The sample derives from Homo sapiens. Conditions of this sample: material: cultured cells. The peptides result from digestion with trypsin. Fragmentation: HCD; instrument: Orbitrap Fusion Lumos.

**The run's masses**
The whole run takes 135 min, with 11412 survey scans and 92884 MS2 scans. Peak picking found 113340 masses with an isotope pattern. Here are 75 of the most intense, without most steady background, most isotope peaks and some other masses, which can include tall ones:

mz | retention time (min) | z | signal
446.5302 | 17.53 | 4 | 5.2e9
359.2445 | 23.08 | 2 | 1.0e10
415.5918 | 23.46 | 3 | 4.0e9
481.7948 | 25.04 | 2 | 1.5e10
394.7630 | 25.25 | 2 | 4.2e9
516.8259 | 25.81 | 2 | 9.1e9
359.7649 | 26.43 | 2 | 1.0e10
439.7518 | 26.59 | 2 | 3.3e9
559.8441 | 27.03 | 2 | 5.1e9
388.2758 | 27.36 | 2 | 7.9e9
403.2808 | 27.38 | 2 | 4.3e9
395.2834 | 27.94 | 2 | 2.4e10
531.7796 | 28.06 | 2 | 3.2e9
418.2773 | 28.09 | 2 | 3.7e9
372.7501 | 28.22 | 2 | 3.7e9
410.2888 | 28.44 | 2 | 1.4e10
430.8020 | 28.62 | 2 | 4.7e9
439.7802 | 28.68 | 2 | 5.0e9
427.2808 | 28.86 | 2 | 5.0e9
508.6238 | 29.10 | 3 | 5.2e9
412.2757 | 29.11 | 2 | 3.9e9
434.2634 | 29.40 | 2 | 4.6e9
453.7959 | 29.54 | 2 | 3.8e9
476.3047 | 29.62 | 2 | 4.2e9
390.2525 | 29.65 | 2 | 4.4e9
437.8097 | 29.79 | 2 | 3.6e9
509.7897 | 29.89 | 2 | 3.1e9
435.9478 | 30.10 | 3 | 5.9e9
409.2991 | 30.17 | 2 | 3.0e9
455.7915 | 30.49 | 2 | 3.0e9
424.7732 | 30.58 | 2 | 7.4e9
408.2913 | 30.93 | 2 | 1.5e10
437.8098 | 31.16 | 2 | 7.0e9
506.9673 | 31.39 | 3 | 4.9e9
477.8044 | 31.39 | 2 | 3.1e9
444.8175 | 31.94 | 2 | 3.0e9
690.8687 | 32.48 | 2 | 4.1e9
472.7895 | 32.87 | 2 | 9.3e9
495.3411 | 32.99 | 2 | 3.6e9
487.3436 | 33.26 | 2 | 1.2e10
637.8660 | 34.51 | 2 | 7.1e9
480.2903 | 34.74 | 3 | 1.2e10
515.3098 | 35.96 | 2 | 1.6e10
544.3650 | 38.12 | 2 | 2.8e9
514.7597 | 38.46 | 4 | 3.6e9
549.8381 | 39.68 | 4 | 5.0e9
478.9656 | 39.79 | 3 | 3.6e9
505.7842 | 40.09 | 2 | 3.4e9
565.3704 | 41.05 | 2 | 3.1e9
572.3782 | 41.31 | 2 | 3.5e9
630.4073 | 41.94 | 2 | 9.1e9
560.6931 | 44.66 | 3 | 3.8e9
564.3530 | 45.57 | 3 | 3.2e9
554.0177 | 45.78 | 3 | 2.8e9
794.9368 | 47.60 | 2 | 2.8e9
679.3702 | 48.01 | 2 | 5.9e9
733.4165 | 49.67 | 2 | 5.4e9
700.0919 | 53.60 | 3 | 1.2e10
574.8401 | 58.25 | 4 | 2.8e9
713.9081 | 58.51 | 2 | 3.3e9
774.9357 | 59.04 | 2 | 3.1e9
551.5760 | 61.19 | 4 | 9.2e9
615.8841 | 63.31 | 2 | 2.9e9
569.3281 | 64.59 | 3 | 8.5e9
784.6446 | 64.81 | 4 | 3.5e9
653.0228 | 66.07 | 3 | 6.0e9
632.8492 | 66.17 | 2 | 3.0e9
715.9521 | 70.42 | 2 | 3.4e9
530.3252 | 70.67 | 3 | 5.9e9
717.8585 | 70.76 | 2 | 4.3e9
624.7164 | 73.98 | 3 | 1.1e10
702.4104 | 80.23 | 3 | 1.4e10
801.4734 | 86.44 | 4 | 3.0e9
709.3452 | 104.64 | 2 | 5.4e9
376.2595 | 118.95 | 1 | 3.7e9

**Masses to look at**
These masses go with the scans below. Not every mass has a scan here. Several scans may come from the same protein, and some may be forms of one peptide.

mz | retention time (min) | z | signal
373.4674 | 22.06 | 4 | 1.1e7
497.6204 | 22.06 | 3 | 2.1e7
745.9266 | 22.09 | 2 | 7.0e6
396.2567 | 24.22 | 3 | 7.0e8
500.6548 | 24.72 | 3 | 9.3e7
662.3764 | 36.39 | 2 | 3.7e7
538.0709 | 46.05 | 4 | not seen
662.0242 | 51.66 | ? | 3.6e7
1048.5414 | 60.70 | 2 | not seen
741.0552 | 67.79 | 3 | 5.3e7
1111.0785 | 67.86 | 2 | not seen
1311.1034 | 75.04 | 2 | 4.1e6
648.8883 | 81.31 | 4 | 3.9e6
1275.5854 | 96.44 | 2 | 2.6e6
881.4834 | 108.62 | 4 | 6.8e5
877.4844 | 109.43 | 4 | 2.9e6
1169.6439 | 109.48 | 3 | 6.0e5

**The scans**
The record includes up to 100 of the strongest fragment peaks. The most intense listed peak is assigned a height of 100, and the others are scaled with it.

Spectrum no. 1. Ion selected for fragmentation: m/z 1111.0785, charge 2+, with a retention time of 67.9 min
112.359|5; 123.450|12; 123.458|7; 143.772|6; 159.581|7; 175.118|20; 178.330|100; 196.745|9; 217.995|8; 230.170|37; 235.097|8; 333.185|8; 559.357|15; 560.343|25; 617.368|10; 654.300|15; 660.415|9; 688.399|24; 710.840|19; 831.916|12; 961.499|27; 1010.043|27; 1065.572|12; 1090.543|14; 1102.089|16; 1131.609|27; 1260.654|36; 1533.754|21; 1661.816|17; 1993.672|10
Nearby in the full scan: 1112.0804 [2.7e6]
Identified fragments: 230.170 -> tag ion, 1260.654 -> y11, 1131.609 -> y10, 961.499 -> b8, 1010.043 -> y17++, 560.343 -> b3, 688.399 -> b5, 1533.754 -> b13, 175.118 -> y1, 710.840 -> b12++, 1661.816 -> y16, 1102.089 -> precursor-H2O++, 559.357 -> y5, 654.300 -> b11++, 1090.543 -> b9, 831.916 -> b14++, 617.368 -> b4, 333.185 -> y3
Possible identities:
- AMK(tmt)GAGTDEGC(cam)LIEILASR (0.99)
Source protein: Annexin A4 (ANXA4, P09525)

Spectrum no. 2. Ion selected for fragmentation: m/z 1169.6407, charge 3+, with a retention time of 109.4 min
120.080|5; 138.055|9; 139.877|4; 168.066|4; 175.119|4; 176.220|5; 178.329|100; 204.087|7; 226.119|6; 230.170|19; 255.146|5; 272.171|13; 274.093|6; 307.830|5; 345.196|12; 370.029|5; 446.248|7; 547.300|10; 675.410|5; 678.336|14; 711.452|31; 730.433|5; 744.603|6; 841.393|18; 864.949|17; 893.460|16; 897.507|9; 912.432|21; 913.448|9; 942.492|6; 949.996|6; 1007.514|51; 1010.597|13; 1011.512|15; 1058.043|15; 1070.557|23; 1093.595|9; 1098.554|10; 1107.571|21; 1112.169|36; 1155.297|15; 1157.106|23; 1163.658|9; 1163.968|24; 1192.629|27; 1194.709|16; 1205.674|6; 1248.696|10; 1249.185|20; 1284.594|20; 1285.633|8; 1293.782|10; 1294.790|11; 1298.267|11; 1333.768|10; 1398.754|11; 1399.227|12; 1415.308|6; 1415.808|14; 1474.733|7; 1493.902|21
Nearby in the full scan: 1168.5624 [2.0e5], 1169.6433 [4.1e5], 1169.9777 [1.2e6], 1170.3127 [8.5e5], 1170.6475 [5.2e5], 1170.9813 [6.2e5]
Identified fragments: 1007.514 -> b15++, 1112.169 -> y19++, 711.452 -> y6, 1192.629 -> b19++, 1163.968 -> precursor-NH3+++, 1157.106 -> b18++, 912.432 -> b6, 1107.571 -> b17++, 1493.902 -> y14, 1284.594 -> b10, 1249.185 -> b20++, 230.170 -> tag ion, 841.393 -> b5, 864.949 -> b12++, 893.460 -> b13++, 1194.709 -> y11, 1011.512 -> b7, 1058.043 -> b16++, 678.336 -> b4, 1415.808 -> y25++ M+1, 1010.597 -> y9, 272.171 -> y2, 345.196 -> b1, 1398.754 -> b23++, 1294.790 -> y12 M+1, 1298.267 -> y23++, 1248.696 -> y22++, 1293.782 -> y12, 1333.768 -> y24++, 1098.554 -> b8, 547.300 -> b3, 1163.658 -> precursor-H2O+++, 897.507 -> y8, 446.248 -> b2, 949.996 -> b14++, 1415.308 -> y25++, 226.119 -> int. QP, 255.146 -> y2-NH3, 175.119 -> y1
Possible identities:
- (tmt)-DTTMYAVSADSK(tmt)GLDTVVALLADVVLQPR (0.99)
Source protein: Mitochondrial-processing peptidase subunit alpha (PMPCA, Q10713)

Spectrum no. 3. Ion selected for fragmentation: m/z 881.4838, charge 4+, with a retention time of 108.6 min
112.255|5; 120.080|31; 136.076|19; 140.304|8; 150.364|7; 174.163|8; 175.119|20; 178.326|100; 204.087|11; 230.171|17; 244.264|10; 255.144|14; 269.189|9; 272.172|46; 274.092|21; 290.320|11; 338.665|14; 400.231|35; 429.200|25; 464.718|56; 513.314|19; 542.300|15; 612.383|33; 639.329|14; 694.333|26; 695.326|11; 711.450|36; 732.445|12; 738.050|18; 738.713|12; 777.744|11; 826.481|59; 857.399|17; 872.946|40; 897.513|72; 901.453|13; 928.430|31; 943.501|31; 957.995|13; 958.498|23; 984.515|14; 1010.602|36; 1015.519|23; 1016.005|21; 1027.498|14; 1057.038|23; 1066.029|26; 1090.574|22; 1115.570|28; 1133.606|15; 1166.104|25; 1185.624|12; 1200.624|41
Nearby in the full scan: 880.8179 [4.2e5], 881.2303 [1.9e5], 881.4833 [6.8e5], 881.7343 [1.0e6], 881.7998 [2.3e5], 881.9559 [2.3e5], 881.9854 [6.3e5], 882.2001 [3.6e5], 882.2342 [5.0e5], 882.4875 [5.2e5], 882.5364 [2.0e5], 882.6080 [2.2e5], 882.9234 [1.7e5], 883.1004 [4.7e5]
Relative to scan 2, this peptide measures about 16.01 Da heavier. Recurring here: that scan's y1, y2, y6, y8 and y9. Moved by the same mass, divided by the ion's charge: that scan's b4 to 694.333, b5 to 857.399, b6 to 928.430, b7 to 1027.498, b12++ to 872.946.
Identified fragments: 897.513 -> y8, 826.481 -> y7, 272.172 -> y2, 1200.624 -> b19++, 872.946 -> b12++, 711.450 -> y6, 1010.602 -> y9, 400.231 -> y3, 612.383 -> y5, 928.430 -> b6, 1115.570 -> b17++, 1066.029 -> b16++, 694.333 -> b4, 958.498 -> b14++ M+1, 1057.038 -> b16-H2O++, 1015.519 -> b15++, 175.119 -> y1, 513.314 -> y4, 136.076 -> imm(Y), 857.399 -> b5, 230.171 -> tag ion, 255.144 -> y2-NH3, 1027.498 -> b7, 901.453 -> b13++, 957.995 -> b14++
Possible identities:
- (tmt)-DTTM(ox)YAVSADSK(tmt)GLDTVVALLADVVLQPR (0.99)
Source protein: Mitochondrial-processing peptidase subunit alpha (PMPCA, Q10713)

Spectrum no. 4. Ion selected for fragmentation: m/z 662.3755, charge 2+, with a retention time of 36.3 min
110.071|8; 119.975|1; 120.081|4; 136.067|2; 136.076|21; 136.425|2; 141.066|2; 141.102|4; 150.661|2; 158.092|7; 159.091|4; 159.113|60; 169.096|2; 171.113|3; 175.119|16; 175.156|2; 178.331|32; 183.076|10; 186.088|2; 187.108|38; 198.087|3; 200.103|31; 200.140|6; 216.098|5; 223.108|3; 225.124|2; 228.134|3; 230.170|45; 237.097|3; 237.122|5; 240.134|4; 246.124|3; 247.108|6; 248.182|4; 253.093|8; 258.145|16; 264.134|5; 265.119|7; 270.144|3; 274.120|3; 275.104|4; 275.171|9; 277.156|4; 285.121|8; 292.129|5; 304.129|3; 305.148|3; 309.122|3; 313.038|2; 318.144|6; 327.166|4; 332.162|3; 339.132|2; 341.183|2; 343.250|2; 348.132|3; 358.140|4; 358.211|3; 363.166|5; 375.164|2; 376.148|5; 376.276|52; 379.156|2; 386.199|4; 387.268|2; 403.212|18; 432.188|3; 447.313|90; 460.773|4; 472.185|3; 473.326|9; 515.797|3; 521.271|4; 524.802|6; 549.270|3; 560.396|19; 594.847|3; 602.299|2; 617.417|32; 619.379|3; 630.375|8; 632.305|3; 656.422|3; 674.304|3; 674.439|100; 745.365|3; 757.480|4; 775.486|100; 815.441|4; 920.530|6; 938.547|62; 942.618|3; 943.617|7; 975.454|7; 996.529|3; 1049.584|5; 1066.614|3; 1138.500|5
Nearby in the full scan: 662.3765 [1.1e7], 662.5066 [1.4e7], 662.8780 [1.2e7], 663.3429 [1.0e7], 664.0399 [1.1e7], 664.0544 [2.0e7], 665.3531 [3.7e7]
Identified fragments: 674.439 -> y5, 775.486 -> y6, 447.313 -> y2, 938.547 -> y7, 159.113 -> a2, 376.276 -> y1, 230.170 -> tag ion, 187.108 -> b2, 617.417 -> y4, 200.103 -> int. AQ, 136.076 -> imm(Y), 560.396 -> y3, 258.145 -> b3, 265.119 -> int. YT, 247.108 -> int. YT-H2O, 524.802 -> y8-H2O++, 292.129 -> int. QY, 1049.584 -> y8-NH3, 363.166 -> int. AQY, 216.098 -> int. TGG, 237.122 -> int. YT-CO, 264.134 -> int. QY-CO, 386.199 -> b4, 460.773 -> y7-H2O++, 521.271 -> a5, 240.134 -> b3-H2O, 757.480 -> y6-H2O, 1066.614 -> y8, 171.113 -> int. VA, 228.134 -> int. GGI, 632.305 -> b6-H2O, 549.270 -> b5, 358.211 -> a4, 198.087 -> int. TGG-H2O, 169.096 -> b2-H2O
Possible identities:
- SVAQYTGGIAK(tmt) (0.99)
Source protein: Mitochondrial-processing peptidase subunit alpha (PMPCA, Q10713)

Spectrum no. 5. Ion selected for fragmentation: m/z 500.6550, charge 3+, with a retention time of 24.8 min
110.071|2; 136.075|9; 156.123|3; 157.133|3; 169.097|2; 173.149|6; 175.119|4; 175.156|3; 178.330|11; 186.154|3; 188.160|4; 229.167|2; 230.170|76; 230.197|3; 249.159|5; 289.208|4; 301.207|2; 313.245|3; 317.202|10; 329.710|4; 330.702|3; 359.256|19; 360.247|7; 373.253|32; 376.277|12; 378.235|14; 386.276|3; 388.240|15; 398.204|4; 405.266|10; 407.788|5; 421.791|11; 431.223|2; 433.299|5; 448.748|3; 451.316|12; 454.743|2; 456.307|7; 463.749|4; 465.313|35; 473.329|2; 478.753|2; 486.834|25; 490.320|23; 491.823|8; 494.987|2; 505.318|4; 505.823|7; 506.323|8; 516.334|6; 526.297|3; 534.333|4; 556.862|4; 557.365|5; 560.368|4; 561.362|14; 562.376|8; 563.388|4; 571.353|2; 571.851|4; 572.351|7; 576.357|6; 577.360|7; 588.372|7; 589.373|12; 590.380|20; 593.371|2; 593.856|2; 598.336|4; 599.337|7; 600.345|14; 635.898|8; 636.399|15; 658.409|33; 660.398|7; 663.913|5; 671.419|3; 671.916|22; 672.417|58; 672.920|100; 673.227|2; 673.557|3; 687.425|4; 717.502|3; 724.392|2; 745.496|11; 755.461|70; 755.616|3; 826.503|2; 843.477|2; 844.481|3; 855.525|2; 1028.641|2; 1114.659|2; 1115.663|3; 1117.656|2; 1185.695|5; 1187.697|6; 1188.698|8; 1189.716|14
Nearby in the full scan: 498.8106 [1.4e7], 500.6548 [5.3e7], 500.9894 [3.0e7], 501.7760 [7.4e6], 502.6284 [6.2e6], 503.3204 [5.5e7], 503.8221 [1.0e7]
Identified fragments: 230.170 -> tag ion, 755.461 -> y6, 658.409 -> y5, 373.253 -> b3++, 490.320 -> y3, 359.256 -> y1-NH3, 388.240 -> b2, 561.362 -> y4, 378.235 -> y6++, 376.277 -> y1, 745.496 -> b3, 317.202 -> b1, 506.323 -> b6++ M+1, 505.823 -> b6++, 360.247 -> a2, 433.299 -> y2, 557.365 -> y7++ M+1, 289.208 -> a1, 329.710 -> y5++, 556.862 -> y7++, 534.333 -> b7++, 717.502 -> a3, 494.987 -> precursor-NH3+++
Possible identities:
- (tmt)-SAK(tmt)PPAGGK(tmt) (0.99)
Source protein: Zinc finger CCCH domain-containing protein 18 (ZC3H18, Q86VM9)

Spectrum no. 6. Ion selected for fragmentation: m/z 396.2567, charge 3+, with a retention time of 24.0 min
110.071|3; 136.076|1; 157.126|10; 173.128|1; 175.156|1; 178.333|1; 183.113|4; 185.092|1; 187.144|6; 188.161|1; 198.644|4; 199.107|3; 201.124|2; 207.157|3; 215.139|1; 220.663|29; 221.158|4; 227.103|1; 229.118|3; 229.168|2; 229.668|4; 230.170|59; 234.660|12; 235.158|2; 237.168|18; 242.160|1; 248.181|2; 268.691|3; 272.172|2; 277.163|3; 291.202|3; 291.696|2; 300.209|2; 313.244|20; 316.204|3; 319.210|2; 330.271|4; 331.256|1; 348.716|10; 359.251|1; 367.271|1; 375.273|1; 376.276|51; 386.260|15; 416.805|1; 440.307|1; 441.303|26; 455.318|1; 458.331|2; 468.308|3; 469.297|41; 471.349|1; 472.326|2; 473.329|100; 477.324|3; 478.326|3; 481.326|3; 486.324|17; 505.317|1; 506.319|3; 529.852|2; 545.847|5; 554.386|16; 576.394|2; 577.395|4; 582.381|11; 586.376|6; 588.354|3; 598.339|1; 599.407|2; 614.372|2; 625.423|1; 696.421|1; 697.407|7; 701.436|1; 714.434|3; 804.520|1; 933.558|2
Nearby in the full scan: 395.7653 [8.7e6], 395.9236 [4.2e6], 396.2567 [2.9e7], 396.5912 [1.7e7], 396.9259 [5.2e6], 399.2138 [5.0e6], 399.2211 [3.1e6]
Identified fragments: no assignments
Possible identities: none found

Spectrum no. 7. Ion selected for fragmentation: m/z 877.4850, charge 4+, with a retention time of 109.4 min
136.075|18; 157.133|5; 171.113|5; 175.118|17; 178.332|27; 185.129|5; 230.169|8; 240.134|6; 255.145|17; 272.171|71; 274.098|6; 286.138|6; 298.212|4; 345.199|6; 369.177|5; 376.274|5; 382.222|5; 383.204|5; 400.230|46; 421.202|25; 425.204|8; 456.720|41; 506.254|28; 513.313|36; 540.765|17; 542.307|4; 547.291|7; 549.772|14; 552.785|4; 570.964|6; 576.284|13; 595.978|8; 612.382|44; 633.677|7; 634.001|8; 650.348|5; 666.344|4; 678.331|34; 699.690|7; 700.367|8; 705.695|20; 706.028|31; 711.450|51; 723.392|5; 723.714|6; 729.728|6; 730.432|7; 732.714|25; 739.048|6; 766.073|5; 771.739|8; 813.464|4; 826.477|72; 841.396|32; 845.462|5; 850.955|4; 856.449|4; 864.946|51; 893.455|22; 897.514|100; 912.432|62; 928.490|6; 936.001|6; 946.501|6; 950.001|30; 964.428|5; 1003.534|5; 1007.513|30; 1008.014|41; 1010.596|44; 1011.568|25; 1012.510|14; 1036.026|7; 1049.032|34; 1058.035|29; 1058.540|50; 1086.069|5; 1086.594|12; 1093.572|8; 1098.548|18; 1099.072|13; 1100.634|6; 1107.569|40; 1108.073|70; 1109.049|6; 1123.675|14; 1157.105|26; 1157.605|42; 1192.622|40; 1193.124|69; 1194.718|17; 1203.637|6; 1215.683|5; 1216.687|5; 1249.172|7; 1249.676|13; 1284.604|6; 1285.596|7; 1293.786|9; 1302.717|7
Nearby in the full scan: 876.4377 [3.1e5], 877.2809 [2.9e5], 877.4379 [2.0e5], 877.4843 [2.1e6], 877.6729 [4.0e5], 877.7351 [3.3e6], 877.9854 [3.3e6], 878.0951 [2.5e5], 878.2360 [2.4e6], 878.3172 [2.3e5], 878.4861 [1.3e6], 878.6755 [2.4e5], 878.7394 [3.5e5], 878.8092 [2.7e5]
Same neutral mass as scan 2, at another charge and at about the same time. The peaks in common include that scan's b20++, y1, y2, y6, y8, y9, y11 and y12.
Identified fragments: 897.514 -> y8, 826.477 -> y7, 272.171 -> y2, 1108.073 -> b17++ M+1, 1193.124 -> b19++ M+1, 912.432 -> b6, 864.946 -> b12++, 711.450 -> y6, 1058.540 -> b16++ M+1, 400.230 -> y3, 612.382 -> y5, 1010.596 -> y9, 1157.605 -> b18++ M+1, 1008.014 -> b15++ M+1, 1192.622 -> b19++, 1107.569 -> b17++, 513.313 -> y4, 678.331 -> b4, 1049.032 -> b16-H2O++, 841.396 -> b5, 1007.513 -> b15++, 950.001 -> b14++, 1058.035 -> b16++, 1157.105 -> b18++, 893.455 -> b13++, 136.075 -> imm(Y), 255.145 -> y2-NH3, 1194.718 -> y11, 175.118 -> y1, 1123.675 -> y10, 1249.676 -> b20++ M+1, 1293.786 -> y12, 230.169 -> tag ion, 1249.172 -> b20++, 1285.596 -> b10 M+1, 547.291 -> b3, 1284.604 -> b10, 345.199 -> b1, 286.138 -> int. GLD, 185.129 -> int. AL, 171.113 -> int. AV, 382.222 -> y3-H2O, 383.204 -> y3-NH3, 157.133 -> int. AL-CO, 298.212 -> int. ALL
Possible identities:
- (tmt)-DTTMYAVSADSK(tmt)GLDTVVALLADVVLQPR (0.99)
Source protein: Mitochondrial-processing peptidase subunit alpha (PMPCA, Q10713)

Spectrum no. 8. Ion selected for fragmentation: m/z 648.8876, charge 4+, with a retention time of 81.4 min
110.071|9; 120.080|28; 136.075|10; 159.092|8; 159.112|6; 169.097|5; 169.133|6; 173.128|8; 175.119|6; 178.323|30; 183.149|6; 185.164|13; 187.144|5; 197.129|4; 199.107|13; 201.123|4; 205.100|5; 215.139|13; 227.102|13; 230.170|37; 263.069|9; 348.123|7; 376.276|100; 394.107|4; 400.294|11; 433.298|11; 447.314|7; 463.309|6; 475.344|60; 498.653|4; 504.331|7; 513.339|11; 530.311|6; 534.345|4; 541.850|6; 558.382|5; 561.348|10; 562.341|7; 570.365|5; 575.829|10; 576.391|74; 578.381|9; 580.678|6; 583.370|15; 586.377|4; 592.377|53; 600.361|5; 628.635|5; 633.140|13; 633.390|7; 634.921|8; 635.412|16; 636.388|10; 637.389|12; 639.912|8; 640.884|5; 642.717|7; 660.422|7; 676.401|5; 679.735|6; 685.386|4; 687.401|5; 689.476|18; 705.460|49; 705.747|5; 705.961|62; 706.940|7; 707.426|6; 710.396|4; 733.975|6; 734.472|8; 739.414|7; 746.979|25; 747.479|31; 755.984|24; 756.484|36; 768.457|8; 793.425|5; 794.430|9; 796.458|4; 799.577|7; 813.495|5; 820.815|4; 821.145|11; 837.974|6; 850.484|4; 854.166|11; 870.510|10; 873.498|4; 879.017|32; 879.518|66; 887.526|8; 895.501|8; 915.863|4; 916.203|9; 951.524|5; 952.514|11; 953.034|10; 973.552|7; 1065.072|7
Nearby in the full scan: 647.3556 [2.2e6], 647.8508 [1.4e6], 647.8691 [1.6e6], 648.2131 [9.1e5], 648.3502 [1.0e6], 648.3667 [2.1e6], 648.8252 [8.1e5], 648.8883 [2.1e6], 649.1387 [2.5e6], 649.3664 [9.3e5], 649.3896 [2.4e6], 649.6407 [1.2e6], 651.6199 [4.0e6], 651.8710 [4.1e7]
Identified fragments: 376.276 -> y1, 576.391 -> y3, 879.518 -> b12++ M+1, 705.961 -> b9++ M+1, 475.344 -> y2, 592.377 -> b7++, 705.460 -> b9++, 230.170 -> tag ion, 756.484 -> b10++ M+1, 879.017 -> b12++, 747.479 -> b10-H2O++ M+1, 746.979 -> b10-H2O++, 755.984 -> b10++, 689.476 -> y4, 583.370 -> b7-H2O++, 215.139 -> int. TI, 227.102 -> int. PE, 199.107 -> int. PE-CO, 400.294 -> b3++, 513.339 -> b5++, 870.510 -> b12-NH3++, 263.069 -> int. DM(ox), 173.128 -> int. TV-CO, 639.912 -> b8-H2O++, 348.123 -> int. TMD, 504.331 -> b5-H2O++, 799.577 -> b3, 541.850 -> b6++, 558.382 -> y3-H2O, 187.144 -> int. TI-CO, 197.129 -> int. TI-H2O, 394.107 -> int. MDM(ox), 201.123 -> int. TV
Possible identities:
- (tmt)-VK(tmt)IPEGTILTMDM(ox)LTVK(tmt) (0.95)
Source protein: N-acetylneuraminate-9-phosphate synthase (NANS, Q9NR45)

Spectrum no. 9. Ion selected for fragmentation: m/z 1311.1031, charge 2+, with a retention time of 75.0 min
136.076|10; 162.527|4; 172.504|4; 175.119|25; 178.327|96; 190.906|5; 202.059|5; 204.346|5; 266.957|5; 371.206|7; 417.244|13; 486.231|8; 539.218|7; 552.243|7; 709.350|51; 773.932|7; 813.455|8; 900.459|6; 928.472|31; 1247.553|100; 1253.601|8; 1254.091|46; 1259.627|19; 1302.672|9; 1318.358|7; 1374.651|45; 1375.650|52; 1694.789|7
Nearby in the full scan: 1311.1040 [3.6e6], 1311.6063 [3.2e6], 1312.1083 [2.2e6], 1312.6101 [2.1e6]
Identified fragments: 1247.553 -> y9, 1375.650 -> b12 M+1, 709.350 -> y5, 1374.651 -> b12, 928.472 -> b8, 175.119 -> y1, 1259.627 -> b11, 417.244 -> y3, 136.076 -> imm(Y), 486.231 -> b4, 1253.601 -> y20++, 371.206 -> b3
Possible identities:
- DVRDTVLEPYADPYYDYEIER (0.90)
Source protein: Zinc finger CCCH domain-containing protein 18 (ZC3H18, Q86VM9)

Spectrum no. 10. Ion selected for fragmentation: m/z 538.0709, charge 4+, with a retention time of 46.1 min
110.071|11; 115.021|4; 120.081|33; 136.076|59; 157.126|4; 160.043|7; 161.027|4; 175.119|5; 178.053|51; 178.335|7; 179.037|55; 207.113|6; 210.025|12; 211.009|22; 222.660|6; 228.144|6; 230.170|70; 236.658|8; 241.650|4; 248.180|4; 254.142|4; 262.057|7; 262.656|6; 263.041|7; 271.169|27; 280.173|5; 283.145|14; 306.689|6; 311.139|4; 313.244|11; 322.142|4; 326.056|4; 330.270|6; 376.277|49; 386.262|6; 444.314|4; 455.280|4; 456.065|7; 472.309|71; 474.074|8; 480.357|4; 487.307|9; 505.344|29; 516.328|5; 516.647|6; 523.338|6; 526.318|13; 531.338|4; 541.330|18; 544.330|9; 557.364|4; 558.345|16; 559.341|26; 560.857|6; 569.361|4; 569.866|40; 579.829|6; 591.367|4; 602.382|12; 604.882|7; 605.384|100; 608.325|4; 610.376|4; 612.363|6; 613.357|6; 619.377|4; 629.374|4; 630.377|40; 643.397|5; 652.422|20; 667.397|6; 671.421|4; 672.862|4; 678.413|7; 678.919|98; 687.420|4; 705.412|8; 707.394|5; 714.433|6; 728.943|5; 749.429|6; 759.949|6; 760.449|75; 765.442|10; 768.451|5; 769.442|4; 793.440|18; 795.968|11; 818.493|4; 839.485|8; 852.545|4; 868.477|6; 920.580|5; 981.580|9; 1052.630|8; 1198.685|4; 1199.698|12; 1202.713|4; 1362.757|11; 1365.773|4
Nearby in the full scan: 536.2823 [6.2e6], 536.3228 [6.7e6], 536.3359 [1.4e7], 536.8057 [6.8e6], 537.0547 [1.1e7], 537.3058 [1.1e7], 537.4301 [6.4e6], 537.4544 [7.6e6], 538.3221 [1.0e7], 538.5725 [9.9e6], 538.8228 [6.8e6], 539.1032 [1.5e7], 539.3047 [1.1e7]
Identified fragments: 605.384 -> y6++, 678.919 -> y7++, 760.449 -> y8++, 472.309 -> b2, 230.170 -> tag ion, 136.076 -> imm(Y), 376.277 -> y1, 569.866 -> y5++, 630.377 -> b4, 120.081 -> imm(F), 505.344 -> y4++, 271.169 -> b3-H2O++, 559.341 -> b3, 652.422 -> y3, 793.440 -> b5, 541.330 -> b3-H2O, 558.345 -> int. AEK(tmt), 283.145 -> int. YF-CO, 602.382 -> a4, 795.968 -> y9++, 765.442 -> a5, 487.307 -> int. EK(tmt), 705.412 -> int. FAEK(tmt), 839.485 -> y10++, 236.658 -> b2++, 612.363 -> b4-H2O, 306.689 -> b4-H2O++, 749.429 -> b9++, 613.357 -> b4-NH3, 228.144 -> b2-NH3++, 560.857 -> y5-H2O++, 280.173 -> b3++, 311.139 -> int. YF, 322.142 -> int. SAY, 455.280 -> b2-NH3, 444.314 -> a2
Possible identities:
- NK(tmt)SAYFAEK(tmt)LYK(tmt) (0.99)
Source protein: Annexin A4 (ANXA4, P09525)

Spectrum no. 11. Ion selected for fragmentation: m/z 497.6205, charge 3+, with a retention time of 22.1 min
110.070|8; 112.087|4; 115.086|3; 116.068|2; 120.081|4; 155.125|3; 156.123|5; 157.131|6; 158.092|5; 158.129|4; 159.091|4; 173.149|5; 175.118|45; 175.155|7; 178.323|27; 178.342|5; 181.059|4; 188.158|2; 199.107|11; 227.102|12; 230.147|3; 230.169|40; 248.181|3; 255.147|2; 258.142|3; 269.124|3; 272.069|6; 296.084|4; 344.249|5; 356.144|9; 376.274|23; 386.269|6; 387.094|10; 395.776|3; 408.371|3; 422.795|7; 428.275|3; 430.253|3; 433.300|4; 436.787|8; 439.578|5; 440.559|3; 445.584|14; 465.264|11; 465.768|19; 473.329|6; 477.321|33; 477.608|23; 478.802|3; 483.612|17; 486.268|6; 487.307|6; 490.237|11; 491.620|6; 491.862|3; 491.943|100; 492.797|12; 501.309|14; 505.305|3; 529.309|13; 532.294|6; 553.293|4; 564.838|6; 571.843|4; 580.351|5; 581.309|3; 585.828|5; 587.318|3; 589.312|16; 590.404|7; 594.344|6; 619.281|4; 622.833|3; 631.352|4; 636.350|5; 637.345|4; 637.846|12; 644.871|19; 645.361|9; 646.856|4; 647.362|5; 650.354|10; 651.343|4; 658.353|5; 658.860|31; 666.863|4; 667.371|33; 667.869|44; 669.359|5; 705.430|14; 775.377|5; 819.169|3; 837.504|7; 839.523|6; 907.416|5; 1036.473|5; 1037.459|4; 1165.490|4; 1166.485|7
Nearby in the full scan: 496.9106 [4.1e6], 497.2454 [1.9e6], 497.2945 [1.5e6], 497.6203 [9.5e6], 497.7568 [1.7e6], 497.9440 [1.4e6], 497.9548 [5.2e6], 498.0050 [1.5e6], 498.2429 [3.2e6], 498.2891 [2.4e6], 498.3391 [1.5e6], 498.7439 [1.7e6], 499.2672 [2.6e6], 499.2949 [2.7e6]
Identified fragments: 491.943 -> precursor-NH3+++, 175.118 -> y1, 230.169 -> tag ion, 658.860 -> b6++, 501.309 -> b4++, 492.797 -> b4-NH3++, 490.237 -> y3, 650.354 -> b6-NH3++, 436.787 -> b3++, 594.344 -> b5++, 386.269 -> b1, 491.620 -> precursor-H2O+++, 158.092 -> y1-NH3, 585.828 -> b5-NH3++, 553.293 -> y6++, 159.091 -> imm(W), 619.281 -> y4, 112.087 -> imm(R-NH3), 428.275 -> b3-NH3++
Possible identities:
- (tmt)-RK(tmt)EEWER (0.90)
Source protein: Zinc finger CCCH domain-containing protein 18 (ZC3H18, Q86VM9) (or a close relative)

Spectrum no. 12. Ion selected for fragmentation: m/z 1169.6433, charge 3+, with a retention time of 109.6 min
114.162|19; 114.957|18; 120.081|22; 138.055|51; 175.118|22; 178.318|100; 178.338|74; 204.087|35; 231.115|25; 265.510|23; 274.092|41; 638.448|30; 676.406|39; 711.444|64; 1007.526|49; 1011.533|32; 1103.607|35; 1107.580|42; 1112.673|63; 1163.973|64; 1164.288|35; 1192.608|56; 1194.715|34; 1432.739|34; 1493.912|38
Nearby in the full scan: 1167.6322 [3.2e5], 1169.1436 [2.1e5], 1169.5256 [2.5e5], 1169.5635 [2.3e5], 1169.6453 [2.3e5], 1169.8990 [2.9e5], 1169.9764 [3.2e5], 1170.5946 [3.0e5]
The same neutral mass as scan 7, in a different charge state and at about the same time. Recurring here: scan 7's b15++, b17++, b19++, y1, y6 and y11.
Identified fragments: 1163.973 -> precursor-NH3+++, 711.444 -> y6, 1192.608 -> b19++, 1007.526 -> b15++, 1107.580 -> b17++, 1493.912 -> y14, 1194.715 -> y11, 175.118 -> y1
Possible identities:
- (tmt)-DTTMYAVSADSK(tmt)GLDTVVALLADVVLQPR (0.60)
- another sequence or form (0.40)
Source protein: Mitochondrial-processing peptidase subunit alpha (PMPCA, Q10713), if the peptide is right

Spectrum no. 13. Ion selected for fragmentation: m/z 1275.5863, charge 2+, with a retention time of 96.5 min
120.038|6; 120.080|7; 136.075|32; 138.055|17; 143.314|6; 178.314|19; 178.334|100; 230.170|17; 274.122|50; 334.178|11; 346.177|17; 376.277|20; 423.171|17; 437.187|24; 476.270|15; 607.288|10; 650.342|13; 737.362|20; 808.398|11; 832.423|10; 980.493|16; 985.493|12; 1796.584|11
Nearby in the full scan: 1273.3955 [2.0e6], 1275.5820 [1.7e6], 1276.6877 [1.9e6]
Identified fragments: no assignments
Possible identities: none found

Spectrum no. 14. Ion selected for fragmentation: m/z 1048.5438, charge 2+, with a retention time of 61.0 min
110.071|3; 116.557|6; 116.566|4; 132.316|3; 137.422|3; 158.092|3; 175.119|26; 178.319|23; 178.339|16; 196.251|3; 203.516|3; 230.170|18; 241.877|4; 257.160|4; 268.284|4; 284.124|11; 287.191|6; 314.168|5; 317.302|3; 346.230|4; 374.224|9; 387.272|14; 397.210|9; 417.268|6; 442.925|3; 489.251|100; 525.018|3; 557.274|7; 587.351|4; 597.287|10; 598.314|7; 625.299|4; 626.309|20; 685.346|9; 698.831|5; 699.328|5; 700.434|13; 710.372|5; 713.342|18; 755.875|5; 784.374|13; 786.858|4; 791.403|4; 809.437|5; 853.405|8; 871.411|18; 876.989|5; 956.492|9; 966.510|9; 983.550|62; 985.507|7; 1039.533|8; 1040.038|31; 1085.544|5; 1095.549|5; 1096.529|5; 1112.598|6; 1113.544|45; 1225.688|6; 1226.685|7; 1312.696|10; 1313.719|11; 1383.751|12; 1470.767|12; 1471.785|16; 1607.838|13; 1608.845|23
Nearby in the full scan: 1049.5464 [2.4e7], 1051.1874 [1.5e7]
Identified fragments: 489.251 -> b3, 983.550 -> y9, 1113.544 -> b9, 1040.038 -> precursor-NH3++, 175.119 -> y1, 1608.845 -> y15 M+1, 626.309 -> b4, 713.342 -> b5, 230.170 -> tag ion, 871.411 -> b7, 387.272 -> y3, 700.434 -> y6, 1607.838 -> y15, 784.374 -> b6, 1470.767 -> y14, 1383.751 -> y13, 284.124 -> int. EPG, 597.287 -> int. PGELAE, 1312.696 -> y12, 374.224 -> b2, 685.346 -> a5, 397.210 -> int. LEPG, 853.405 -> b7-H2O, 1039.533 -> precursor-H2O++, 1226.685 -> y11 M+1, 598.314 -> a4, 557.274 -> b9++, 1112.598 -> y10, 1225.688 -> y11, 287.191 -> b1, 1085.544 -> a9, 699.328 -> b12++ M+1, 698.831 -> b12++, 625.299 -> b11-H2O++, 587.351 -> y5, 346.230 -> a2, 257.160 -> y2-NH3, 158.092 -> y1-NH3, 110.071 -> imm(H)
Possible identities:
- (tmt)-GSDHSASLEPGELAELVR (0.99)
Source protein: N-acetylneuraminate-9-phosphate synthase (NANS, Q9NR45)

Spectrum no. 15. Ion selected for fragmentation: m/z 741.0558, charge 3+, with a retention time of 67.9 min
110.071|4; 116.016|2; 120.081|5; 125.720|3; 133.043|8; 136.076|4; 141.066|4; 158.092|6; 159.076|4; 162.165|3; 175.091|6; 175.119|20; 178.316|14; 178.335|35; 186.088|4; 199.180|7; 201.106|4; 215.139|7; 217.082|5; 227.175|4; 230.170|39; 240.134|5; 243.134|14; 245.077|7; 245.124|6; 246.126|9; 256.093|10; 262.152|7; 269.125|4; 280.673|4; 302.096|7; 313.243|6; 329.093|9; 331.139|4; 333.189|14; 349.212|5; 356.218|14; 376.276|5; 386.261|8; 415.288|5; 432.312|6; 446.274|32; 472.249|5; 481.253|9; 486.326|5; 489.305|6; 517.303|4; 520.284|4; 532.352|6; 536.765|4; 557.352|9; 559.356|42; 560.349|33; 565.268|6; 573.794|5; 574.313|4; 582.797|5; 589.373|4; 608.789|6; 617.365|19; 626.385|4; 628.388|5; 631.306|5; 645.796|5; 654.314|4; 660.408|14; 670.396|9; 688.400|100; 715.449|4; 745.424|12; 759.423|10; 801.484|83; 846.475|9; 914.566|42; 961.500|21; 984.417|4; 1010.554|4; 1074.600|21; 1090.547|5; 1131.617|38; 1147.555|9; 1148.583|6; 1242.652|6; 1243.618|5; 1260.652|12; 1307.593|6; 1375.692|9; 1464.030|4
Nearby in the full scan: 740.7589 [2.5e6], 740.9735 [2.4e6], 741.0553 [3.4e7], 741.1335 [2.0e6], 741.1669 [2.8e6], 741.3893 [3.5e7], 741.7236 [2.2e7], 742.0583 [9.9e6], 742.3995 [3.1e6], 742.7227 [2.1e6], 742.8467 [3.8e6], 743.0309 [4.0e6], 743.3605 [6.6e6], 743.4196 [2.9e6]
Same neutral mass as scan 1, at another charge and at about the same time. Shared peaks include scan 1's b5, b8, b9, y1, y3, y5, y10 and y11.
Identified fragments: 688.400 -> b5, 801.484 -> y7, 914.566 -> y8, 559.356 -> y5, 230.170 -> tag ion, 1131.617 -> y10, 560.349 -> b3, 446.274 -> y4, 961.500 -> b8, 1074.600 -> y9, 175.119 -> y1, 617.365 -> b4, 333.189 -> y3, 356.218 -> int. LIE, 660.408 -> a5, 243.134 -> int. IE, 1260.652 -> y11, 745.424 -> b6, 846.475 -> b7, 670.396 -> b5-H2O, 1147.555 -> b10, 481.253 -> b8++, 1375.692 -> y12, 133.043 -> imm(C(cam)), 262.152 -> y2, 199.180 -> int. LI-CO, 302.096 -> int. DEG, 245.077 -> int. DE, 215.139 -> int. IE-CO, 175.091 -> a2, 489.305 -> int. MK(tmt), 1307.593 -> b11, 1242.652 -> y11-H2O, 532.352 -> a3, 245.124 -> y2-NH3, 158.092 -> y1-NH3, 217.082 -> int. TD, 1243.618 -> y11-NH3, 1090.547 -> b9, 472.249 -> b8-H2O++, 645.796 -> b11-NH3++, 486.326 -> int. K(tmt)GA, 415.288 -> int. K(tmt)G, 141.066 -> int. GT-H2O, 159.076 -> int. GT, 589.373 -> a4, 186.088 -> int. GAG, 536.765 -> b9-H2O++, 227.175 -> int. LI, 280.673 -> b3++
Possible identities:
- AMK(tmt)GAGTDEGC(cam)LIEILASR (0.99)
Source protein: Annexin A4 (ANXA4, P09525)

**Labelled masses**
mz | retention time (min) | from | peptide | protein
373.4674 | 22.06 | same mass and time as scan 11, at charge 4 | (tmt)-RK(tmt)EEWER | ZC3H18 (or a close relative)
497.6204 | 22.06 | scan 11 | (tmt)-RK(tmt)EEWER | ZC3H18 (or a close relative)
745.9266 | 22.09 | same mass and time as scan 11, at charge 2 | (tmt)-RK(tmt)EEWER | ZC3H18 (or a close relative)
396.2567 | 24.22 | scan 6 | unknown | -
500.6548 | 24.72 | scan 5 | (tmt)-SAK(tmt)PPAGGK(tmt) | ZC3H18
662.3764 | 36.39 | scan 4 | SVAQYTGGIAK(tmt) | PMPCA
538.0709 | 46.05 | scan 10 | NK(tmt)SAYFAEK(tmt)LYK(tmt) | ANXA4
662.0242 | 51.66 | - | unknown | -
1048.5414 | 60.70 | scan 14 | (tmt)-GSDHSASLEPGELAELVR | NANS
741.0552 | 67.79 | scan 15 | AMK(tmt)GAGTDEGC(cam)LIEILASR | ANXA4
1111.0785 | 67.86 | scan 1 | AMK(tmt)GAGTDEGC(cam)LIEILASR | ANXA4
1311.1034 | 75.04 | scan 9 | DVRDTVLEPYADPYYDYEIER | ZC3H18
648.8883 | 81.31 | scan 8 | (tmt)-VK(tmt)IPEGTILTMDM(ox)LTVK(tmt) | NANS
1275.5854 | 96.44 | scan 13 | unknown | -
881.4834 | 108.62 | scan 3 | (tmt)-DTTM(ox)YAVSADSK(tmt)GLDTVVALLADVVLQPR | PMPCA
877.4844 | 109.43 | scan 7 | (tmt)-DTTMYAVSADSK(tmt)GLDTVVALLADVVLQPR | PMPCA
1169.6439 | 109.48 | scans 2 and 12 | (tmt)-DTTMYAVSADSK(tmt)GLDTVVALLADVVLQPR | PMPCA

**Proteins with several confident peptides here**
- Scans 1, 10 and 15: 2 peptides of Annexin A4 (ANXA4, P09525). These scans cover residues 98-116 and 245-256 of its 319 residues.
- Scans 2, 3, 4 and 7: 2 peptides of Mitochondrial-processing peptidase subunit alpha (PMPCA, Q10713). These scans cover residues 147-175 and 289-299 of its 525 residues. Scan 12 may belong here too.
- Scans 5, 9 and 11: 3 peptides of Zinc finger CCCH domain-containing protein 18 (ZC3H18, Q86VM9). These scans cover residues 358-378, 449-455 and 781-789 of its 953 residues. 1 of the peptides could also come from a close relative.
- Scans 8 and 14: 2 peptides of N-acetylneuraminate-9-phosphate synthase (NANS, Q9NR45). These scans cover residues 247-264 and 299-315 of its 359 residues.